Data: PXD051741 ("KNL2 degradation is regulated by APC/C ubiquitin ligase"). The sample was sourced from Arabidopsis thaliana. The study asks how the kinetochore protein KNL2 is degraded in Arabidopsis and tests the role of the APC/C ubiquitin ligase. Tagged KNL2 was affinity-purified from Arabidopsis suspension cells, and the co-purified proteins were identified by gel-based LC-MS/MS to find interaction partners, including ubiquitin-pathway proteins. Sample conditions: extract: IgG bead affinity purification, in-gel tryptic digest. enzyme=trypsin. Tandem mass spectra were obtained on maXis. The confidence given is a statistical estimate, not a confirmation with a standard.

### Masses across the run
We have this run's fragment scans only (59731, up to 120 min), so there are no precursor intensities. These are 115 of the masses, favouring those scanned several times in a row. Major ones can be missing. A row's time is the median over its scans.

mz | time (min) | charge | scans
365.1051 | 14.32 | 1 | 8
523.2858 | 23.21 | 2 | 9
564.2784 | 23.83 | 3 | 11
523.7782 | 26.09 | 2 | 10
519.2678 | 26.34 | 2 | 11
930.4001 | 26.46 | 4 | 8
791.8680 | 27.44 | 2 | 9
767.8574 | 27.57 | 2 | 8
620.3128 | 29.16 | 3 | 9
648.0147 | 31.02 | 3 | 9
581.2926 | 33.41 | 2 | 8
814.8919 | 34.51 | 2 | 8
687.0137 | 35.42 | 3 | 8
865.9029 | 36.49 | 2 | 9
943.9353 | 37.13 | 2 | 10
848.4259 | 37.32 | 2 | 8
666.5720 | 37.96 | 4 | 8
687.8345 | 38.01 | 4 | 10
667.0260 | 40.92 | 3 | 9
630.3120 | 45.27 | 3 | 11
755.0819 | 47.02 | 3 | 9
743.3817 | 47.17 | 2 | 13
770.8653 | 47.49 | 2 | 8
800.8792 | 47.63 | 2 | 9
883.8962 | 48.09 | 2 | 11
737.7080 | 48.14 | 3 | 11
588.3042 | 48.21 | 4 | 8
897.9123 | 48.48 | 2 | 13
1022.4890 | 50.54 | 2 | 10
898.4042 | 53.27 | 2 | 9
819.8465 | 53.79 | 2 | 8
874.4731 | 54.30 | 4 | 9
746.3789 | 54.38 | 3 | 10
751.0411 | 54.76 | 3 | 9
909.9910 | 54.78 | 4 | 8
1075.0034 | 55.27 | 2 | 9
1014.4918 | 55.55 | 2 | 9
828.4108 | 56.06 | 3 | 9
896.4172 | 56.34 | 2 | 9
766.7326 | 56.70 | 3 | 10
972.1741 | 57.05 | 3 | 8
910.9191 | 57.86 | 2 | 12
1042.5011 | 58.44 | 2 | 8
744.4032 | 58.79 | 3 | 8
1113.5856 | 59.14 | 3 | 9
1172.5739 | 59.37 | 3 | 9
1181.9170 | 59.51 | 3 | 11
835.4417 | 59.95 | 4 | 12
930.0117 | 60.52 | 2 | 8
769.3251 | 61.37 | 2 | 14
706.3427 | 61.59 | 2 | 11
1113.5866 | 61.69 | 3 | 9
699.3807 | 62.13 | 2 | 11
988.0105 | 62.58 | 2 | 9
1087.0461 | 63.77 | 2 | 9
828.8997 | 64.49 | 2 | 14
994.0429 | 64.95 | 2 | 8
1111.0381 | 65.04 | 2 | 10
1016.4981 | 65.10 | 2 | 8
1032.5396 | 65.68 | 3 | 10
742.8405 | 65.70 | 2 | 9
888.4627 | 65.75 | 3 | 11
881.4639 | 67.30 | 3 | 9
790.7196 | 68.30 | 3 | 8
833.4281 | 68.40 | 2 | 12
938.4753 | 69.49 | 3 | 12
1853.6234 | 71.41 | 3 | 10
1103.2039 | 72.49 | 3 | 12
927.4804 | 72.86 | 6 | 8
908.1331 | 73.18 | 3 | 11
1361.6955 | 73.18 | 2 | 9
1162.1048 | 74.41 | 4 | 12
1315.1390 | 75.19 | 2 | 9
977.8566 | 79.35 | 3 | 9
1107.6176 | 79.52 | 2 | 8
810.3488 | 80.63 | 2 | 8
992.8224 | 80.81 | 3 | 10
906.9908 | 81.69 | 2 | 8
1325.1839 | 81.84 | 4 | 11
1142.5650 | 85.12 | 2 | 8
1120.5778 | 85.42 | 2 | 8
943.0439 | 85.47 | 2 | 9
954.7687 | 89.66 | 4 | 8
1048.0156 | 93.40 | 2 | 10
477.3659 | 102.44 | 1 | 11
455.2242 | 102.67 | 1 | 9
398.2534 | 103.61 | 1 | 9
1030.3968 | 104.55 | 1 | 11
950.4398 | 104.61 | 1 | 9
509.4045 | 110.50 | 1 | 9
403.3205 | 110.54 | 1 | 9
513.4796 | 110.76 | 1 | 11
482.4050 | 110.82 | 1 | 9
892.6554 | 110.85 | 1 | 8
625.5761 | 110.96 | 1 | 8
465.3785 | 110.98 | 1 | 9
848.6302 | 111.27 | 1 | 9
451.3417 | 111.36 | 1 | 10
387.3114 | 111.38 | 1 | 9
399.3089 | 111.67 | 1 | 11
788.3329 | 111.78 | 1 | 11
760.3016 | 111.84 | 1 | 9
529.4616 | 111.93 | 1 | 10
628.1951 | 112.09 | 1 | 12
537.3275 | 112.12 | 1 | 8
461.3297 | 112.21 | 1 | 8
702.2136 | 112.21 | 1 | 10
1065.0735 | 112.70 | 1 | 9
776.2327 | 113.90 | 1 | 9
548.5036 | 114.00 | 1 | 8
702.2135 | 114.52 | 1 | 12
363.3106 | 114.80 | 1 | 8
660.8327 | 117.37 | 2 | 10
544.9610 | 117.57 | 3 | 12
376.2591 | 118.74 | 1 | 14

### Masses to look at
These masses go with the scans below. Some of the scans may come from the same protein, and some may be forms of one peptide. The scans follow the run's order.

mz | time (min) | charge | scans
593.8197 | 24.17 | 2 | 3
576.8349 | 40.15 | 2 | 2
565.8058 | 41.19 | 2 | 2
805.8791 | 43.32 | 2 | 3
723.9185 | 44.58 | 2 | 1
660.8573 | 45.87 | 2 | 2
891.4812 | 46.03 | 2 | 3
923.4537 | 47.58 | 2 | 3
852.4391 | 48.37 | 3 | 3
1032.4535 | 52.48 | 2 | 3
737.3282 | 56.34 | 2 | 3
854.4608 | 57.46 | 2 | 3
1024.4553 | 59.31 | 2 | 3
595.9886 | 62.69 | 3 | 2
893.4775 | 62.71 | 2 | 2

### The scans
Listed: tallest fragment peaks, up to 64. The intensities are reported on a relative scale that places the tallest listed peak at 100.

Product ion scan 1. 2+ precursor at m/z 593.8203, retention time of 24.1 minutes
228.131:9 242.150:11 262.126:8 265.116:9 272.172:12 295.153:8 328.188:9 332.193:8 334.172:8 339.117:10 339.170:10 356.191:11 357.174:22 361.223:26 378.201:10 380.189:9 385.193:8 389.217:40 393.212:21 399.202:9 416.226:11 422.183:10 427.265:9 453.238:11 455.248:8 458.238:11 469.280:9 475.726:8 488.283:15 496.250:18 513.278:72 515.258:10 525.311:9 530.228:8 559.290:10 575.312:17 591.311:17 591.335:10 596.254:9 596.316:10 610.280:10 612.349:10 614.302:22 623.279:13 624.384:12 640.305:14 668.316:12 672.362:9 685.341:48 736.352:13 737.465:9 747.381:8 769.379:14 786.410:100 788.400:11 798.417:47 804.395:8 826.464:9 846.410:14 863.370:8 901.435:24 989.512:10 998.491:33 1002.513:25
First choice: IAGFLASNTHR
Assignment confidence: high
Assignments: 614.302 y5, 685.341 y6, 798.417 y7, 1002.513 y9, 242.150 b3, 389.217 b4, 295.153 y2-17, 668.316 y6-17, 334.172 y6-18(2+), 361.223 a4

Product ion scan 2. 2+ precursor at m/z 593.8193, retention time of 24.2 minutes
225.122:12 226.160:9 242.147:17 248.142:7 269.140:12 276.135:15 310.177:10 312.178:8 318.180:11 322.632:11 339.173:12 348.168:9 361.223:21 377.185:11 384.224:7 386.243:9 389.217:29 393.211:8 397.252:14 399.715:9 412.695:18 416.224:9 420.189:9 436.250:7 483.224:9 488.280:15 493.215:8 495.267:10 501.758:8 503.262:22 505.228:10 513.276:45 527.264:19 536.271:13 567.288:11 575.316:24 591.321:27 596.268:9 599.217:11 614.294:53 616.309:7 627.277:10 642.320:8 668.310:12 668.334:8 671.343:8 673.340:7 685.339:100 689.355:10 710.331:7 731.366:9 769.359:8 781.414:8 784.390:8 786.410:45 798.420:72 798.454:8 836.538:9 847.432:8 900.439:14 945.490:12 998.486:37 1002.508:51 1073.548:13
Same precursor as scan 1 and at about the same time. The peaks in common include scan 1's b3, b4, y5, y6, y7 and y9.
First choice: IAGFLASNTHR
Assignment confidence: high
Assignments: 312.178 y2, 527.264 y4, 614.294 y5, 685.339 y6, 798.420 y7, 399.715 y7(2+), 945.490 y8, 1002.508 y9, 501.758 y9(2+), 1073.548 y10, 242.147 b3, 389.217 b4, 668.310 y6-17, 361.223 a4, 276.135 internal AGF, 318.180 internal GFL

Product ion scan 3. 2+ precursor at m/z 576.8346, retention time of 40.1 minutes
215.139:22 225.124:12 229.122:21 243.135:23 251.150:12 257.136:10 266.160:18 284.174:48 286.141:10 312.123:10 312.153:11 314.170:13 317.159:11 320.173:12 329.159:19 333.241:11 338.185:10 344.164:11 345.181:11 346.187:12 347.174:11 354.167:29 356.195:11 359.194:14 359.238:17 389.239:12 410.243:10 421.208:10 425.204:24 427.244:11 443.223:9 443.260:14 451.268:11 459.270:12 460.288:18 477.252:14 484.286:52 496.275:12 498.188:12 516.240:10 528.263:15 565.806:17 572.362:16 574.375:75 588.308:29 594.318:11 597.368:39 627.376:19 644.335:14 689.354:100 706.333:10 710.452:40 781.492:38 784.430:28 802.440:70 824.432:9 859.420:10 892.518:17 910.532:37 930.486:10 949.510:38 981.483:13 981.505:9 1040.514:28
First choice: ELEAILSIHK
Assignment confidence: high
Assignments: 284.174 y2, 484.286 y4, 597.368 y5, 710.452 y6, 781.492 y7, 910.532 y8, 243.135 b2, 266.160 y2-18, 892.518 y8-18, 225.124 b2-18, 354.167 b3-18, 425.204 b4-18, 215.139 a2, 314.170 internal LEA, 451.268 internal LSIH

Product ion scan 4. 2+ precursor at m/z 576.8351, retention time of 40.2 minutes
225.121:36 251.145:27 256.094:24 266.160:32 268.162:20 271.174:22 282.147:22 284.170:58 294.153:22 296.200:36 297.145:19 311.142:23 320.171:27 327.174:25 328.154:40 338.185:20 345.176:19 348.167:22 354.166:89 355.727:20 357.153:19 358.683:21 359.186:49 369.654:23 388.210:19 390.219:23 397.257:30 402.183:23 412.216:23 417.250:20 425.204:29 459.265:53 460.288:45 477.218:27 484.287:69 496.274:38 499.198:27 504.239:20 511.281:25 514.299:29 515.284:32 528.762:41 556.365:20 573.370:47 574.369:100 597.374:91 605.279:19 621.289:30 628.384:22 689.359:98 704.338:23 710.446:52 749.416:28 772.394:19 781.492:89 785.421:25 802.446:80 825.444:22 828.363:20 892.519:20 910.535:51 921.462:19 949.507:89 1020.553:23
Same precursor as scan 3 and at about the same time. Shared peaks include scan 3's y2, y4, y5, y6, y7 and y8.
First choice: ELEAILSIHK
Assignment confidence: high
Assignments: 284.170 y2, 397.257 y3, 484.287 y4, 597.374 y5, 710.446 y6, 355.727 y6(2+), 781.492 y7, 910.535 y8, 266.160 y2-18, 892.519 y8-18, 225.121 b2-18, 354.166 b3-18, 425.204 b4-18

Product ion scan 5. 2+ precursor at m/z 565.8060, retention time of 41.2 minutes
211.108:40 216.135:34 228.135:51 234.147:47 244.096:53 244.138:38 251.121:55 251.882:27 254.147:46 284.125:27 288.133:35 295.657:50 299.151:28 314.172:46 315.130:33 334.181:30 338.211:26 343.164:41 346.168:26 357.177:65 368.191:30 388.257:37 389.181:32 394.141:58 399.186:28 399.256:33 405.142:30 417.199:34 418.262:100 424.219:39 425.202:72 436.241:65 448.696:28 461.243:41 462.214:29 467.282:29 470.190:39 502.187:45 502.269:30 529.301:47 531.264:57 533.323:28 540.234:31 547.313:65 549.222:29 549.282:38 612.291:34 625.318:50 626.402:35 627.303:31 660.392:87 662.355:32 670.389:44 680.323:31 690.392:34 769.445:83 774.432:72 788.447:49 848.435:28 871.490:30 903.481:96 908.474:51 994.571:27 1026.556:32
First choice: NLDQLEALSK
Assignment confidence: high
Assignments: 234.147 y2, 418.262 y4, 547.313 y5, 660.392 y6, 788.447 y7, 903.481 y8, 228.135 b2, 343.164 b3, 216.135 y2-18, 529.301 y5-18, 211.108 b2-17, 314.172 internal LEA, 357.177 internal LDQ

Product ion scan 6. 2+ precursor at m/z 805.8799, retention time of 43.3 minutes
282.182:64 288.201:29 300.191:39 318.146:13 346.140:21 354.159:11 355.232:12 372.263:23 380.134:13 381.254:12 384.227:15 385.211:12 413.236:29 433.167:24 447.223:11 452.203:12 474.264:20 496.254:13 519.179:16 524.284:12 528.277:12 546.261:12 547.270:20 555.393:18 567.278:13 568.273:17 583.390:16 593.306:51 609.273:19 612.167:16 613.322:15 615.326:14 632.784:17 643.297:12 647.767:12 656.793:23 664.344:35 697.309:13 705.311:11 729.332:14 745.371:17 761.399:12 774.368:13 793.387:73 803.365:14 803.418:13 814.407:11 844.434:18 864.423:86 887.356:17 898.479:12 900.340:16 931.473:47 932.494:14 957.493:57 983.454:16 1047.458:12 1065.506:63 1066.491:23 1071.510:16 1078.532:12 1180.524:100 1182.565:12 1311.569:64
First choice: LSVMDSNAEASSMIR
Assignment confidence: high
Assignments: 288.201 y2, 593.306 y5, 664.344 y6, 793.387 y7, 864.423 y8, 1065.506 y10, 1180.524 y11, 1311.569 y12, 300.191 b3, 546.261 b5, 647.767 y12-17(2+), 697.309 y13-17(2+), 282.182 b3-18, 318.146 internal SVM, 346.140 internal VMD

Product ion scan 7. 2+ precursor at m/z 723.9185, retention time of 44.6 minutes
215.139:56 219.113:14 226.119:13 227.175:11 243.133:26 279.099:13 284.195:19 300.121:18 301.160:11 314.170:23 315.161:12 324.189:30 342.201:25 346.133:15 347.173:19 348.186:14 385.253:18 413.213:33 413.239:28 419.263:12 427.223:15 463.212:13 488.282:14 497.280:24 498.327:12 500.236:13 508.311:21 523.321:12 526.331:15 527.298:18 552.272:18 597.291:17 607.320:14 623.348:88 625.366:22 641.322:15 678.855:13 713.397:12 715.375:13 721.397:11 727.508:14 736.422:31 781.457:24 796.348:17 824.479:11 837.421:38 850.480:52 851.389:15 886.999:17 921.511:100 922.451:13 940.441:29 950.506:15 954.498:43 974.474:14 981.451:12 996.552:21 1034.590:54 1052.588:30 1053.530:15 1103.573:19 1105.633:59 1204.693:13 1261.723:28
First choice: ELVALANIPIHEK
Assignment confidence: high
Assignments: 413.213 y3, 623.348 y5, 736.422 y6, 850.480 y7, 921.511 y8, 1034.590 y9, 1105.633 y10, 1204.693 y11, 243.133 b2, 342.201 b3, 413.239 b4, 526.331 b5, 824.479 b8, 324.189 b3-18, 508.311 b5-18, 215.139 a2, 498.327 a5, 284.195 internal LVA

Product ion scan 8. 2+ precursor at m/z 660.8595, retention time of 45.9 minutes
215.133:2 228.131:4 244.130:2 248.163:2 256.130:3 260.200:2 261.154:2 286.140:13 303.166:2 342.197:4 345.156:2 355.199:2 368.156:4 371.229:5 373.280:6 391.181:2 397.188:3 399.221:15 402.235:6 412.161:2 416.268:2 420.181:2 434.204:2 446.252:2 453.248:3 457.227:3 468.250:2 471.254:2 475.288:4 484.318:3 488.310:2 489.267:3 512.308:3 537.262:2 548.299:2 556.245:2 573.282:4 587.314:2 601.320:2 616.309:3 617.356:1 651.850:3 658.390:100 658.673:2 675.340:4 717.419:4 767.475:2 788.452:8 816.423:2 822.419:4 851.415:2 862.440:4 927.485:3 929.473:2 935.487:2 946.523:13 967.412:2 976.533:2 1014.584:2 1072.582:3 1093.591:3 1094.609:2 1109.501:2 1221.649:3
First choice: VGAFSAALETINK
Assignment confidence: high
Assignments: 261.154 y2, 475.288 y4, 717.419 y6, 788.452 y7, 946.523 y9, 1093.591 y10, 1221.649 y12, 228.131 b3, 244.130 y2-17, 929.473 b10-18, 651.850 prec-18(2+)

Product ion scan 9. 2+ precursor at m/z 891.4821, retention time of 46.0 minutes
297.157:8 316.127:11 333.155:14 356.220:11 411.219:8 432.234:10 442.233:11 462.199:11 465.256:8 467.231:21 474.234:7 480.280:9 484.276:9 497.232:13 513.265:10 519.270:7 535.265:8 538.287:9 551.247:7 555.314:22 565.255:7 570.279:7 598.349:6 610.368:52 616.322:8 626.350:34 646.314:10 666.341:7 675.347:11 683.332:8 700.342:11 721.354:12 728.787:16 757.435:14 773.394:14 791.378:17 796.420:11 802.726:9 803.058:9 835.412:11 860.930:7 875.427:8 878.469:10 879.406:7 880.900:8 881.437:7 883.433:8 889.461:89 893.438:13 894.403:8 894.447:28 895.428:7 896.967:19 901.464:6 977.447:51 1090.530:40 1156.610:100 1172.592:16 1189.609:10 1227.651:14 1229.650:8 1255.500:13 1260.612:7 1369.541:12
First choice: LLEQAAPSSQFPPLQR
Assignment confidence: medium
Competing matches: LLEQAAPSSQFPPIQR - very low
I/L variants: identical fragment masses.
Assignments (first sequence): 610.368 y5, 757.435 y6, 1156.610 y10, 1227.651 y11, 356.220 b3, 484.276 b4, 555.314 b5, 626.350 b6, 1172.592 b11, 538.287 b5-17

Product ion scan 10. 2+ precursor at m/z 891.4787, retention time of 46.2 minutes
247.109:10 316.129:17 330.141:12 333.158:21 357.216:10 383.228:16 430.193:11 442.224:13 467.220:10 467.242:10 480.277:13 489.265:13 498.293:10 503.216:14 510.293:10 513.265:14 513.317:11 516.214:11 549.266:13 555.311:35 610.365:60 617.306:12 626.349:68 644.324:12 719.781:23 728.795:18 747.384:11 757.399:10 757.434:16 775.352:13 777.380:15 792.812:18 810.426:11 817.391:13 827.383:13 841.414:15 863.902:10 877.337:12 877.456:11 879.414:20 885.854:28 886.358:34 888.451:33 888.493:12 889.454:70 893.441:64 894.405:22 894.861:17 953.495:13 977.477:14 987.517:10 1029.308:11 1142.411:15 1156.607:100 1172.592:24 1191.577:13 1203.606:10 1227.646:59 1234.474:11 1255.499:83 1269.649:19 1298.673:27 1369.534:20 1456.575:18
First choice: LLEQAAPSSQFPPLQR
Assignment confidence: medium
Competing matches: LLEQAAPSSQFPPIQR - very low
I/L variants: identical fragment masses.
Assignments (first sequence): 513.317 y4, 610.365 y5, 757.434 y6, 1156.607 y10, 1227.646 y11, 1298.673 y12, 555.311 b5, 626.349 b6, 810.426 b8, 1172.592 b11, 1269.649 b12

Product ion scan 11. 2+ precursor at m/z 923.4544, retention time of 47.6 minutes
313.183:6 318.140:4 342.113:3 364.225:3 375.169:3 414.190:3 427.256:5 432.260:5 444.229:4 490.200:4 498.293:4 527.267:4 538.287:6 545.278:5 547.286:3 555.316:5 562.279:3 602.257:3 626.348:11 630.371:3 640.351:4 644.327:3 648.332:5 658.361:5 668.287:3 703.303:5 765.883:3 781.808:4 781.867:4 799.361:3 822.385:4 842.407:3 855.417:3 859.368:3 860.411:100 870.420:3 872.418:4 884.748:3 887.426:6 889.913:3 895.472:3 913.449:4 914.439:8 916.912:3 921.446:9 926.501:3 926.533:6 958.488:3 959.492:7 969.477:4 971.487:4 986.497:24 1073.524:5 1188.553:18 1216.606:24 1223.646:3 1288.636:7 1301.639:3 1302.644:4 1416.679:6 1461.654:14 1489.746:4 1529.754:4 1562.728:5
First choice: VALTC(+57.02)LDNVPDTDGSIR
Assignment confidence: high
Assignments: 432.260 y4, 547.286 y5, 648.332 y6, 860.411 y8, 959.492 y9, 1073.524 y10, 1188.553 y11, 1301.639 y12, 1461.654 y13, 1562.728 y14, 781.867 y14(2+), 545.278 b5, 658.361 b6, 887.426 b8, 986.497 b9, 842.407 y8-18, 527.267 b5-18, 640.351 b6-18, 969.477 b9-17, 630.371 a6, 914.439 prec-18(2+), 375.169 internal LTC(+57.02), 490.200 internal TC(+57.02)LD, 1302.644 y12 iso1

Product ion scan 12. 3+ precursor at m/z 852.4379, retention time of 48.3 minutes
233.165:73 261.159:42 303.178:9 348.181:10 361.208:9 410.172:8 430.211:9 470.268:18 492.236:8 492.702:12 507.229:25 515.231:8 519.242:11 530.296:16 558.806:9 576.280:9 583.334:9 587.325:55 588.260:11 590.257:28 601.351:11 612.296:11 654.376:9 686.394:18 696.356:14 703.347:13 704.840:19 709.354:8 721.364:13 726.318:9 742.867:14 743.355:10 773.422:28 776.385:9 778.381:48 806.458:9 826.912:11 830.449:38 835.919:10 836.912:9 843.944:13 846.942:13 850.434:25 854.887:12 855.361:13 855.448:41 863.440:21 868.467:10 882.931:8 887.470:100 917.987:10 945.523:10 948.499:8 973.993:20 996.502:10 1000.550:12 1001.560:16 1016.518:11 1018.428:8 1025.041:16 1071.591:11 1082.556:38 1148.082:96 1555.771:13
First choice: FIMDTIQTHPTQAALGGSVGNLQR
Assignment confidence: high
Assignments: 303.178 y2, 530.296 y4, 587.325 y5, 686.394 y6, 773.422 y7, 830.449 y8, 887.470 y9, 1000.550 y10, 1071.591 y11, 917.987 y18(2+), 1025.041 y20(2+), 1082.556 y21(2+), 1148.082 y22(2+), 261.159 b2, 507.229 b4, 721.364 b6, 742.867 b13(2+), 1555.771 b14, 778.381 b14(2+), 863.440 b16(2+), 1016.518 y20-17(2+), 590.257 b5-18, 703.347 b6-18, 882.931 b17-18(2+), 233.165 a2

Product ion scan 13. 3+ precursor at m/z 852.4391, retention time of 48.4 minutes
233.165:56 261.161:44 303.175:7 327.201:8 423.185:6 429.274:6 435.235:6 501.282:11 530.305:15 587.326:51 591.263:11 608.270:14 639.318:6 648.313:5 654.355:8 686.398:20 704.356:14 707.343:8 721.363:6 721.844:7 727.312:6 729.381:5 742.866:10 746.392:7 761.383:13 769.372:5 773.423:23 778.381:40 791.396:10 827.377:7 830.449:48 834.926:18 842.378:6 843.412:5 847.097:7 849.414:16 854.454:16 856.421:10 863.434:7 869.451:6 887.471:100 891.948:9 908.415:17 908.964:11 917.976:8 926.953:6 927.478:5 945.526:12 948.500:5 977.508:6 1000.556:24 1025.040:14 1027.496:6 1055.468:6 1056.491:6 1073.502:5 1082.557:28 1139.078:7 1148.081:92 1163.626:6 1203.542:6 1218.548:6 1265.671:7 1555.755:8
The same precursor as scan 12 and at about the same time. Recurring here: scan 12's y7, y8, y9, y10, y18(2+), y20(2+), y21(2+) and y22(2+).
First choice: FIMDTIQTHPTQAALGGSVGNLQR
Assignment confidence: high
Assignments: 303.175 y2, 530.305 y4, 587.326 y5, 686.398 y6, 773.423 y7, 830.449 y8, 887.471 y9, 1000.556 y10, 917.976 y18(2+), 1025.040 y20(2+), 1082.557 y21(2+), 1148.081 y22(2+), 261.161 b2, 608.270 b5, 721.363 b6, 849.414 b7, 707.343 b12(2+), 742.866 b13(2+), 1555.755 b14, 778.381 b14(2+), 834.926 b15(2+), 863.434 b16(2+), 891.948 b17(2+), 869.451 y9-18, 435.235 y9-18(2+), 908.964 y18-18(2+), 1139.078 y22-18(2+), 769.372 b14-18(2+), 926.953 b18-17(2+), 233.165 a2

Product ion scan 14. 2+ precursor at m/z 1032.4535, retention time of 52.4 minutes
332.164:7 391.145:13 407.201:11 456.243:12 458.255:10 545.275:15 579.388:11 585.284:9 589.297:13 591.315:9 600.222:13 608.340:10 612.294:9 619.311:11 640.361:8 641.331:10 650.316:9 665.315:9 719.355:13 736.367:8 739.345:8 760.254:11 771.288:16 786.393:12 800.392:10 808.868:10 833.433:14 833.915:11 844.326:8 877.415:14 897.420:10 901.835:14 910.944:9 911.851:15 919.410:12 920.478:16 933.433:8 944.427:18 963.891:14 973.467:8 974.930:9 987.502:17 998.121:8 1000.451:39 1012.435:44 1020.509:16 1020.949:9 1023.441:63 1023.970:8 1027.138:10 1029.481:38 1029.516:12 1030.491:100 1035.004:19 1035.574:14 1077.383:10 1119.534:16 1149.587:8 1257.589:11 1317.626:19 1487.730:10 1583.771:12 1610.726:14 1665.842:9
First choice: (+42.01)-ANDQEM(+15.99)SGWTDLLHSSSK
Assignment confidence: low
Assignments: 987.502 y9, 1317.626 y12, 600.222 b5, 1077.383 b9, 650.316 y12-18(2+), 1000.451 prec-64(2+), 1023.441 prec-18(2+)

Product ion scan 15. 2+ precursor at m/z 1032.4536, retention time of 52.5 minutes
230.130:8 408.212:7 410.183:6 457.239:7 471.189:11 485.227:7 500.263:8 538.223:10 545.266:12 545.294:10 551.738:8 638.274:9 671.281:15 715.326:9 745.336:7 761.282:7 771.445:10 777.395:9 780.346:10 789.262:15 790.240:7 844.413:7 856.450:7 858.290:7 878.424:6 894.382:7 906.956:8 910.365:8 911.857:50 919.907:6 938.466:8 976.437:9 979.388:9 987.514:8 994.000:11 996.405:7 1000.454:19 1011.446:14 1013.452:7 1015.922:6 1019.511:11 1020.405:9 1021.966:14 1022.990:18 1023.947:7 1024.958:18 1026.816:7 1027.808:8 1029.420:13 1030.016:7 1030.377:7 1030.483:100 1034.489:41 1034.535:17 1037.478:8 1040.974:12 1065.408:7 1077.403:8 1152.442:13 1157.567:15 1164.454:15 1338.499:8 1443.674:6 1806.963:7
First choice: (+42.01)-ANDQEM(+15.99)SGWTDLLHSSSK
Assignment confidence: fairly high
Assignments: 408.212 y4, 545.266 y5, 771.445 y7, 987.514 y9, 471.189 b4, 1077.403 b9, 1023.947 prec-17(2+)

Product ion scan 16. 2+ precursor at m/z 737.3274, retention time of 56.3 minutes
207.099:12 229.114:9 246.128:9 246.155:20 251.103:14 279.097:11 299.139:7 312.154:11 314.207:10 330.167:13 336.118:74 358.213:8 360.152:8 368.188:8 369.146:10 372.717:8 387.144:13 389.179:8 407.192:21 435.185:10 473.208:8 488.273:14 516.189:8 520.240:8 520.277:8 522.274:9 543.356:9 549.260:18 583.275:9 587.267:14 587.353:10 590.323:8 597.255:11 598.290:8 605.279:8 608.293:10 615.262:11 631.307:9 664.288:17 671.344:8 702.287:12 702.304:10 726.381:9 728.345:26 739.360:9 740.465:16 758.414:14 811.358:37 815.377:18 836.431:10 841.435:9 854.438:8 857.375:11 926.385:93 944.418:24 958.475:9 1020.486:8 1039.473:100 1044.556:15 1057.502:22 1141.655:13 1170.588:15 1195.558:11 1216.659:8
First choice: DYGVLDFDSTDAR
Assignment confidence: high
Assignments: 246.155 y2, 549.260 y5, 664.288 y6, 811.358 y7, 926.385 y8, 1039.473 y9, 520.240 y9(2+), 1195.558 y11, 598.290 y11(2+), 279.097 b2, 336.118 b3, 435.185 b4, 251.103 a2, 407.192 a4

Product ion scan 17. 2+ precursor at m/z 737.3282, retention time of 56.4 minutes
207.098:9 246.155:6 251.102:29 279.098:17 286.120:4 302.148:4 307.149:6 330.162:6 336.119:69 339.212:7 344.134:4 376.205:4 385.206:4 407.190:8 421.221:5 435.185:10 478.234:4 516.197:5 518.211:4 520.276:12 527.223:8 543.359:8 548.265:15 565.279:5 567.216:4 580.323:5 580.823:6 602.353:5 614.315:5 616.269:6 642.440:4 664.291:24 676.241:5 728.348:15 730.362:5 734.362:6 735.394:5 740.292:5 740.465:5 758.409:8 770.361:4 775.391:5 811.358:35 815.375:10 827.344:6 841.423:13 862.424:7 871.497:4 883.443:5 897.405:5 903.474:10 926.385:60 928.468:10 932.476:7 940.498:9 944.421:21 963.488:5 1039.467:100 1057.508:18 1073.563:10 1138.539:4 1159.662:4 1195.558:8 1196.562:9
The same precursor as scan 16 and at about the same time. Shared peaks include scan 16's b3, b4, y2, y6, y7, y8, y9 and y11.
First choice: DYGVLDFDSTDAR
Assignment confidence: high
Assignments: 246.155 y2, 664.291 y6, 811.358 y7, 926.385 y8, 1039.467 y9, 1138.539 y10, 1195.558 y11, 279.098 b2, 336.119 b3, 435.185 b4, 251.102 a2, 407.190 a4, 385.206 internal GVLD, 1196.562 y11 iso1

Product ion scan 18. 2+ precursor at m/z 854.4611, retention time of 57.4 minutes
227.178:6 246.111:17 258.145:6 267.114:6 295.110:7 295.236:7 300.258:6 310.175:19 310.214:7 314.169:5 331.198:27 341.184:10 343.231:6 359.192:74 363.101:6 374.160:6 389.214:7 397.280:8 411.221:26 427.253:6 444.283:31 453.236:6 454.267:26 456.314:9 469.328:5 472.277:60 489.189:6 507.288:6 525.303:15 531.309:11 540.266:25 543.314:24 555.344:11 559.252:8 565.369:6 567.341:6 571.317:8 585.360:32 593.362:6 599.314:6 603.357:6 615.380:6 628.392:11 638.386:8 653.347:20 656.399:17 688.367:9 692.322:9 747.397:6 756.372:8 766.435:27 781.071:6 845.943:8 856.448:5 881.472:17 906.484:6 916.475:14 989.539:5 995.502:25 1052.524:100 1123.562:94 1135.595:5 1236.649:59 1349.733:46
First choice: TSGLILAGNDILETYK
Assignment confidence: high
Assignments: 310.175 y2, 411.221 y3, 540.266 y4, 653.347 y5, 766.435 y6, 995.502 y8, 1052.524 y9, 1123.562 y10, 1236.649 y11, 1349.733 y12, 246.111 b3, 359.192 b4, 472.277 b5, 585.360 b6, 656.399 b7, 341.184 b4-18, 454.267 b5-18, 638.386 b7-18, 331.198 a4, 444.283 a5, 845.943 prec-17(2+), 258.145 internal SGL, 397.280 internal GLIL

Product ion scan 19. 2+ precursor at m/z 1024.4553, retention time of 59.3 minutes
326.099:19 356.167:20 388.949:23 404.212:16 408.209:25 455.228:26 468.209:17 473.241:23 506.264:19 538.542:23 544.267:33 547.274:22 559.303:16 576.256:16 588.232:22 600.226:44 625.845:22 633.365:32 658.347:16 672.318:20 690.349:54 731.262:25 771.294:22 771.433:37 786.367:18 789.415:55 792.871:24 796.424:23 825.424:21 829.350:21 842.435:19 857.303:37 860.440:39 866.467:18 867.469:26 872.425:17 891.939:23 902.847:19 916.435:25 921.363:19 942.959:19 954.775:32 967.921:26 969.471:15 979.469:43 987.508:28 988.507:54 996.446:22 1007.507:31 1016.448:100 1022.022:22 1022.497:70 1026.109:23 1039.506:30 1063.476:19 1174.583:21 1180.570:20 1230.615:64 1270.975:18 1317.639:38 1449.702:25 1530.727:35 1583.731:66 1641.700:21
Against scan 15, this peptide measures about 16.00 Da lighter. The peaks in common include that scan's y4, y7 and y9.
First choice: (+42.01)-ANDQEMSGWTDLLHSSSK
Assignment confidence: fairly high
Assignments: 408.209 y4, 658.347 y6, 771.433 y7, 987.508 y9, 1230.615 y11, 1317.639 y12, 967.921 y17(2+), 600.226 b5, 731.262 b6, 326.099 b3-17, 857.303 b8-18

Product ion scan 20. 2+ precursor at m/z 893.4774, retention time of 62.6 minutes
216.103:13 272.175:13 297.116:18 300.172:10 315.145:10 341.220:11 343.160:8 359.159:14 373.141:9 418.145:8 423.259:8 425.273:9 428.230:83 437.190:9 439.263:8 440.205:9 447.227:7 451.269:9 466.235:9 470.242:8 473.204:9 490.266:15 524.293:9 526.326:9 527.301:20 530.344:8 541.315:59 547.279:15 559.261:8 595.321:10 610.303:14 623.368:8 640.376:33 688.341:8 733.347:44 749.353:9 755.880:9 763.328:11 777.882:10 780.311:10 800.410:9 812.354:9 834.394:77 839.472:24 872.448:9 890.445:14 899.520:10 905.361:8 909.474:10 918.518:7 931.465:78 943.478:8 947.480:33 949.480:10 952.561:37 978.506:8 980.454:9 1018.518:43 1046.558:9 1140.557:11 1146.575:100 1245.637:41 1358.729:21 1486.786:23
First choice: IWQLVQAITGEDSAVR
Assignment confidence: high
Assignments: 547.279 y5, 733.347 y7, 834.394 y8, 947.480 y9, 1018.518 y10, 1146.575 y11, 1245.637 y12, 1358.729 y13, 1486.786 y14, 300.172 b2, 428.230 b3, 541.315 b4, 640.376 b5, 839.472 b7, 952.561 b8, 272.175 a2, 315.145 internal WQ, 341.220 internal QLV, 527.301 internal WQLV

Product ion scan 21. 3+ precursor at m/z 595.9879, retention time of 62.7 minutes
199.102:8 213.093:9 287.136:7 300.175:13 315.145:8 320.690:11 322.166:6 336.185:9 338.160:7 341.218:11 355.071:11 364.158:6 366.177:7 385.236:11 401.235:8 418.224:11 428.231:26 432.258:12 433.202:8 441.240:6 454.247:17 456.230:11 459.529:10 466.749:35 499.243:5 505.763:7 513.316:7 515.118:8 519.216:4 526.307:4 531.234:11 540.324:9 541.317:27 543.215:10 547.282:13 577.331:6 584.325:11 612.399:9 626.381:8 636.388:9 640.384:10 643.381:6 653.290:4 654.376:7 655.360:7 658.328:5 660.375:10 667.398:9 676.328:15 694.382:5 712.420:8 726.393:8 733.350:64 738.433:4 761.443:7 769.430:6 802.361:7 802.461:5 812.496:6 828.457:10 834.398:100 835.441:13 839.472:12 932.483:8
Same neutral mass as scan 20, in a different charge state and at about the same time. Shared peaks include that scan's b2, b3, b4, b5, b7, y5, y7 and y8.
First choice: IWQLVQAITGEDSAVR
Assignment confidence: high
Assignments: 432.258 y4, 547.282 y5, 676.328 y6, 733.350 y7, 834.398 y8, 300.175 b2, 428.231 b3, 541.317 b4, 640.384 b5, 839.472 b7, 513.316 a4, 341.218 internal QLV

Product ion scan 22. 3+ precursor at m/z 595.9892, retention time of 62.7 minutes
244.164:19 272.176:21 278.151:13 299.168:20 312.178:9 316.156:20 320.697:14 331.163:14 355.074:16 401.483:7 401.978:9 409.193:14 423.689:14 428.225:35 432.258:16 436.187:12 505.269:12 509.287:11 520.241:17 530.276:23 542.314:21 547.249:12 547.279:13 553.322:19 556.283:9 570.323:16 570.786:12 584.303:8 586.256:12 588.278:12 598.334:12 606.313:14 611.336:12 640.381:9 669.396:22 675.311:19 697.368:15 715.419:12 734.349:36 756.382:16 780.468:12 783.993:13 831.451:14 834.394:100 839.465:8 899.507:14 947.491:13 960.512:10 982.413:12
Same precursor as scan 21 and at about the same time. Shared peaks include scan 21's b3, b5, b7, y4, y5 and y8.
First choice: IWQLVQAITGEDSAVR
Assignment confidence: fairly high
Assignments: 432.258 y4, 547.279 y5, 834.394 y8, 947.491 y9, 428.225 b3, 640.381 b5, 839.465 b7, 409.193 y8-17(2+), 272.176 a2

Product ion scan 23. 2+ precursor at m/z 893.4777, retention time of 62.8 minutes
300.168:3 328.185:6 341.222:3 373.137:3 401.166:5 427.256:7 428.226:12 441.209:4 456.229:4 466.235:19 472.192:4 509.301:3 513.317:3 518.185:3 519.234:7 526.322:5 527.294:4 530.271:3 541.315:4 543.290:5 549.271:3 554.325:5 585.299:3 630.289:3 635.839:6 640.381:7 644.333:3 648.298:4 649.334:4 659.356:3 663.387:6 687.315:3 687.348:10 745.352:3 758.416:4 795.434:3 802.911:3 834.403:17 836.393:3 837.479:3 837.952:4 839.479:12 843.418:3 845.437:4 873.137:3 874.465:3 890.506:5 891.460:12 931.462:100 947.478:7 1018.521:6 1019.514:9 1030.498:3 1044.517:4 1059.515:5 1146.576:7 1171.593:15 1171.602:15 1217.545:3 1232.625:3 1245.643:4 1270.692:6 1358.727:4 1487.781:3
The same precursor as scan 20 and at about the same time. The peaks in common include scan 20's b5, b7, y8, y9, y10, y11, y12 and y13.
First choice: IWQLVQAITGEDSAVR
Assignment confidence: fairly high
Assignments: 834.403 y8, 947.478 y9, 1018.521 y10, 1146.576 y11, 1245.643 y12, 1358.727 y13, 300.168 b2, 428.226 b3, 541.315 b4, 640.381 b5, 839.479 b7, 513.317 a4

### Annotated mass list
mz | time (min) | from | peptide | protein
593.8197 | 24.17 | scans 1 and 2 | IAGFLASNTHR | NUP93A
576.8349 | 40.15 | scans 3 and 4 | ELEAILSIHK | NUP93A (or a close relative)
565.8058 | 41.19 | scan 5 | NLDQLEALSK | NUP93A
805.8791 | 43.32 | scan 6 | LSVMDSNAEASSMIR | NUP93A
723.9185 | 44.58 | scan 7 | ELVALANIPIHEK | NUP93A
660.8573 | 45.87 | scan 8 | VGAFSAALETINK | NUP93A
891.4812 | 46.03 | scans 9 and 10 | LLEQAAPSSQFPPLQR (I or L uncertain) | NUP93A (or a close relative)
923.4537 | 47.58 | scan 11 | VALTC(+57.02)LDNVPDTDGSIR | NUP93A
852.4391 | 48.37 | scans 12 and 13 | FIMDTIQTHPTQAALGGSVGNLQR | NUP93A
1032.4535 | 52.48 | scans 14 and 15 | (+42.01)-ANDQEM(+15.99)SGWTDLLHSSSK | NUP93A
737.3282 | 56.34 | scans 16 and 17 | DYGVLDFDSTDAR | NUP93A
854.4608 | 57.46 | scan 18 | TSGLILAGNDILETYK | NUP93A
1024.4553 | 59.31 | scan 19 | (+42.01)-ANDQEMSGWTDLLHSSSK | NUP93A
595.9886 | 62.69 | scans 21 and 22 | IWQLVQAITGEDSAVR | NUP93A
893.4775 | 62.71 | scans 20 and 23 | IWQLVQAITGEDSAVR | NUP93A

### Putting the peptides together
- Scans 1, 2, 3, 4, 5, 6, 7, 8, 9, 10, 11, 12, 13, 15, 16, 17, 18, 19, 20, 21, 22 and 23: 13 peptides of Nuclear pore complex protein NUP93A (NUP93A, O22224). These scans cover residues 2-45, 190-202, 252-267, 291-314, 325-337, 557-571, 686-698, 718-733, 755-764, 815-831 and 837-847 of its 861 residues. 2 of the peptides could also come from a close relative. Scan 14 may belong here too.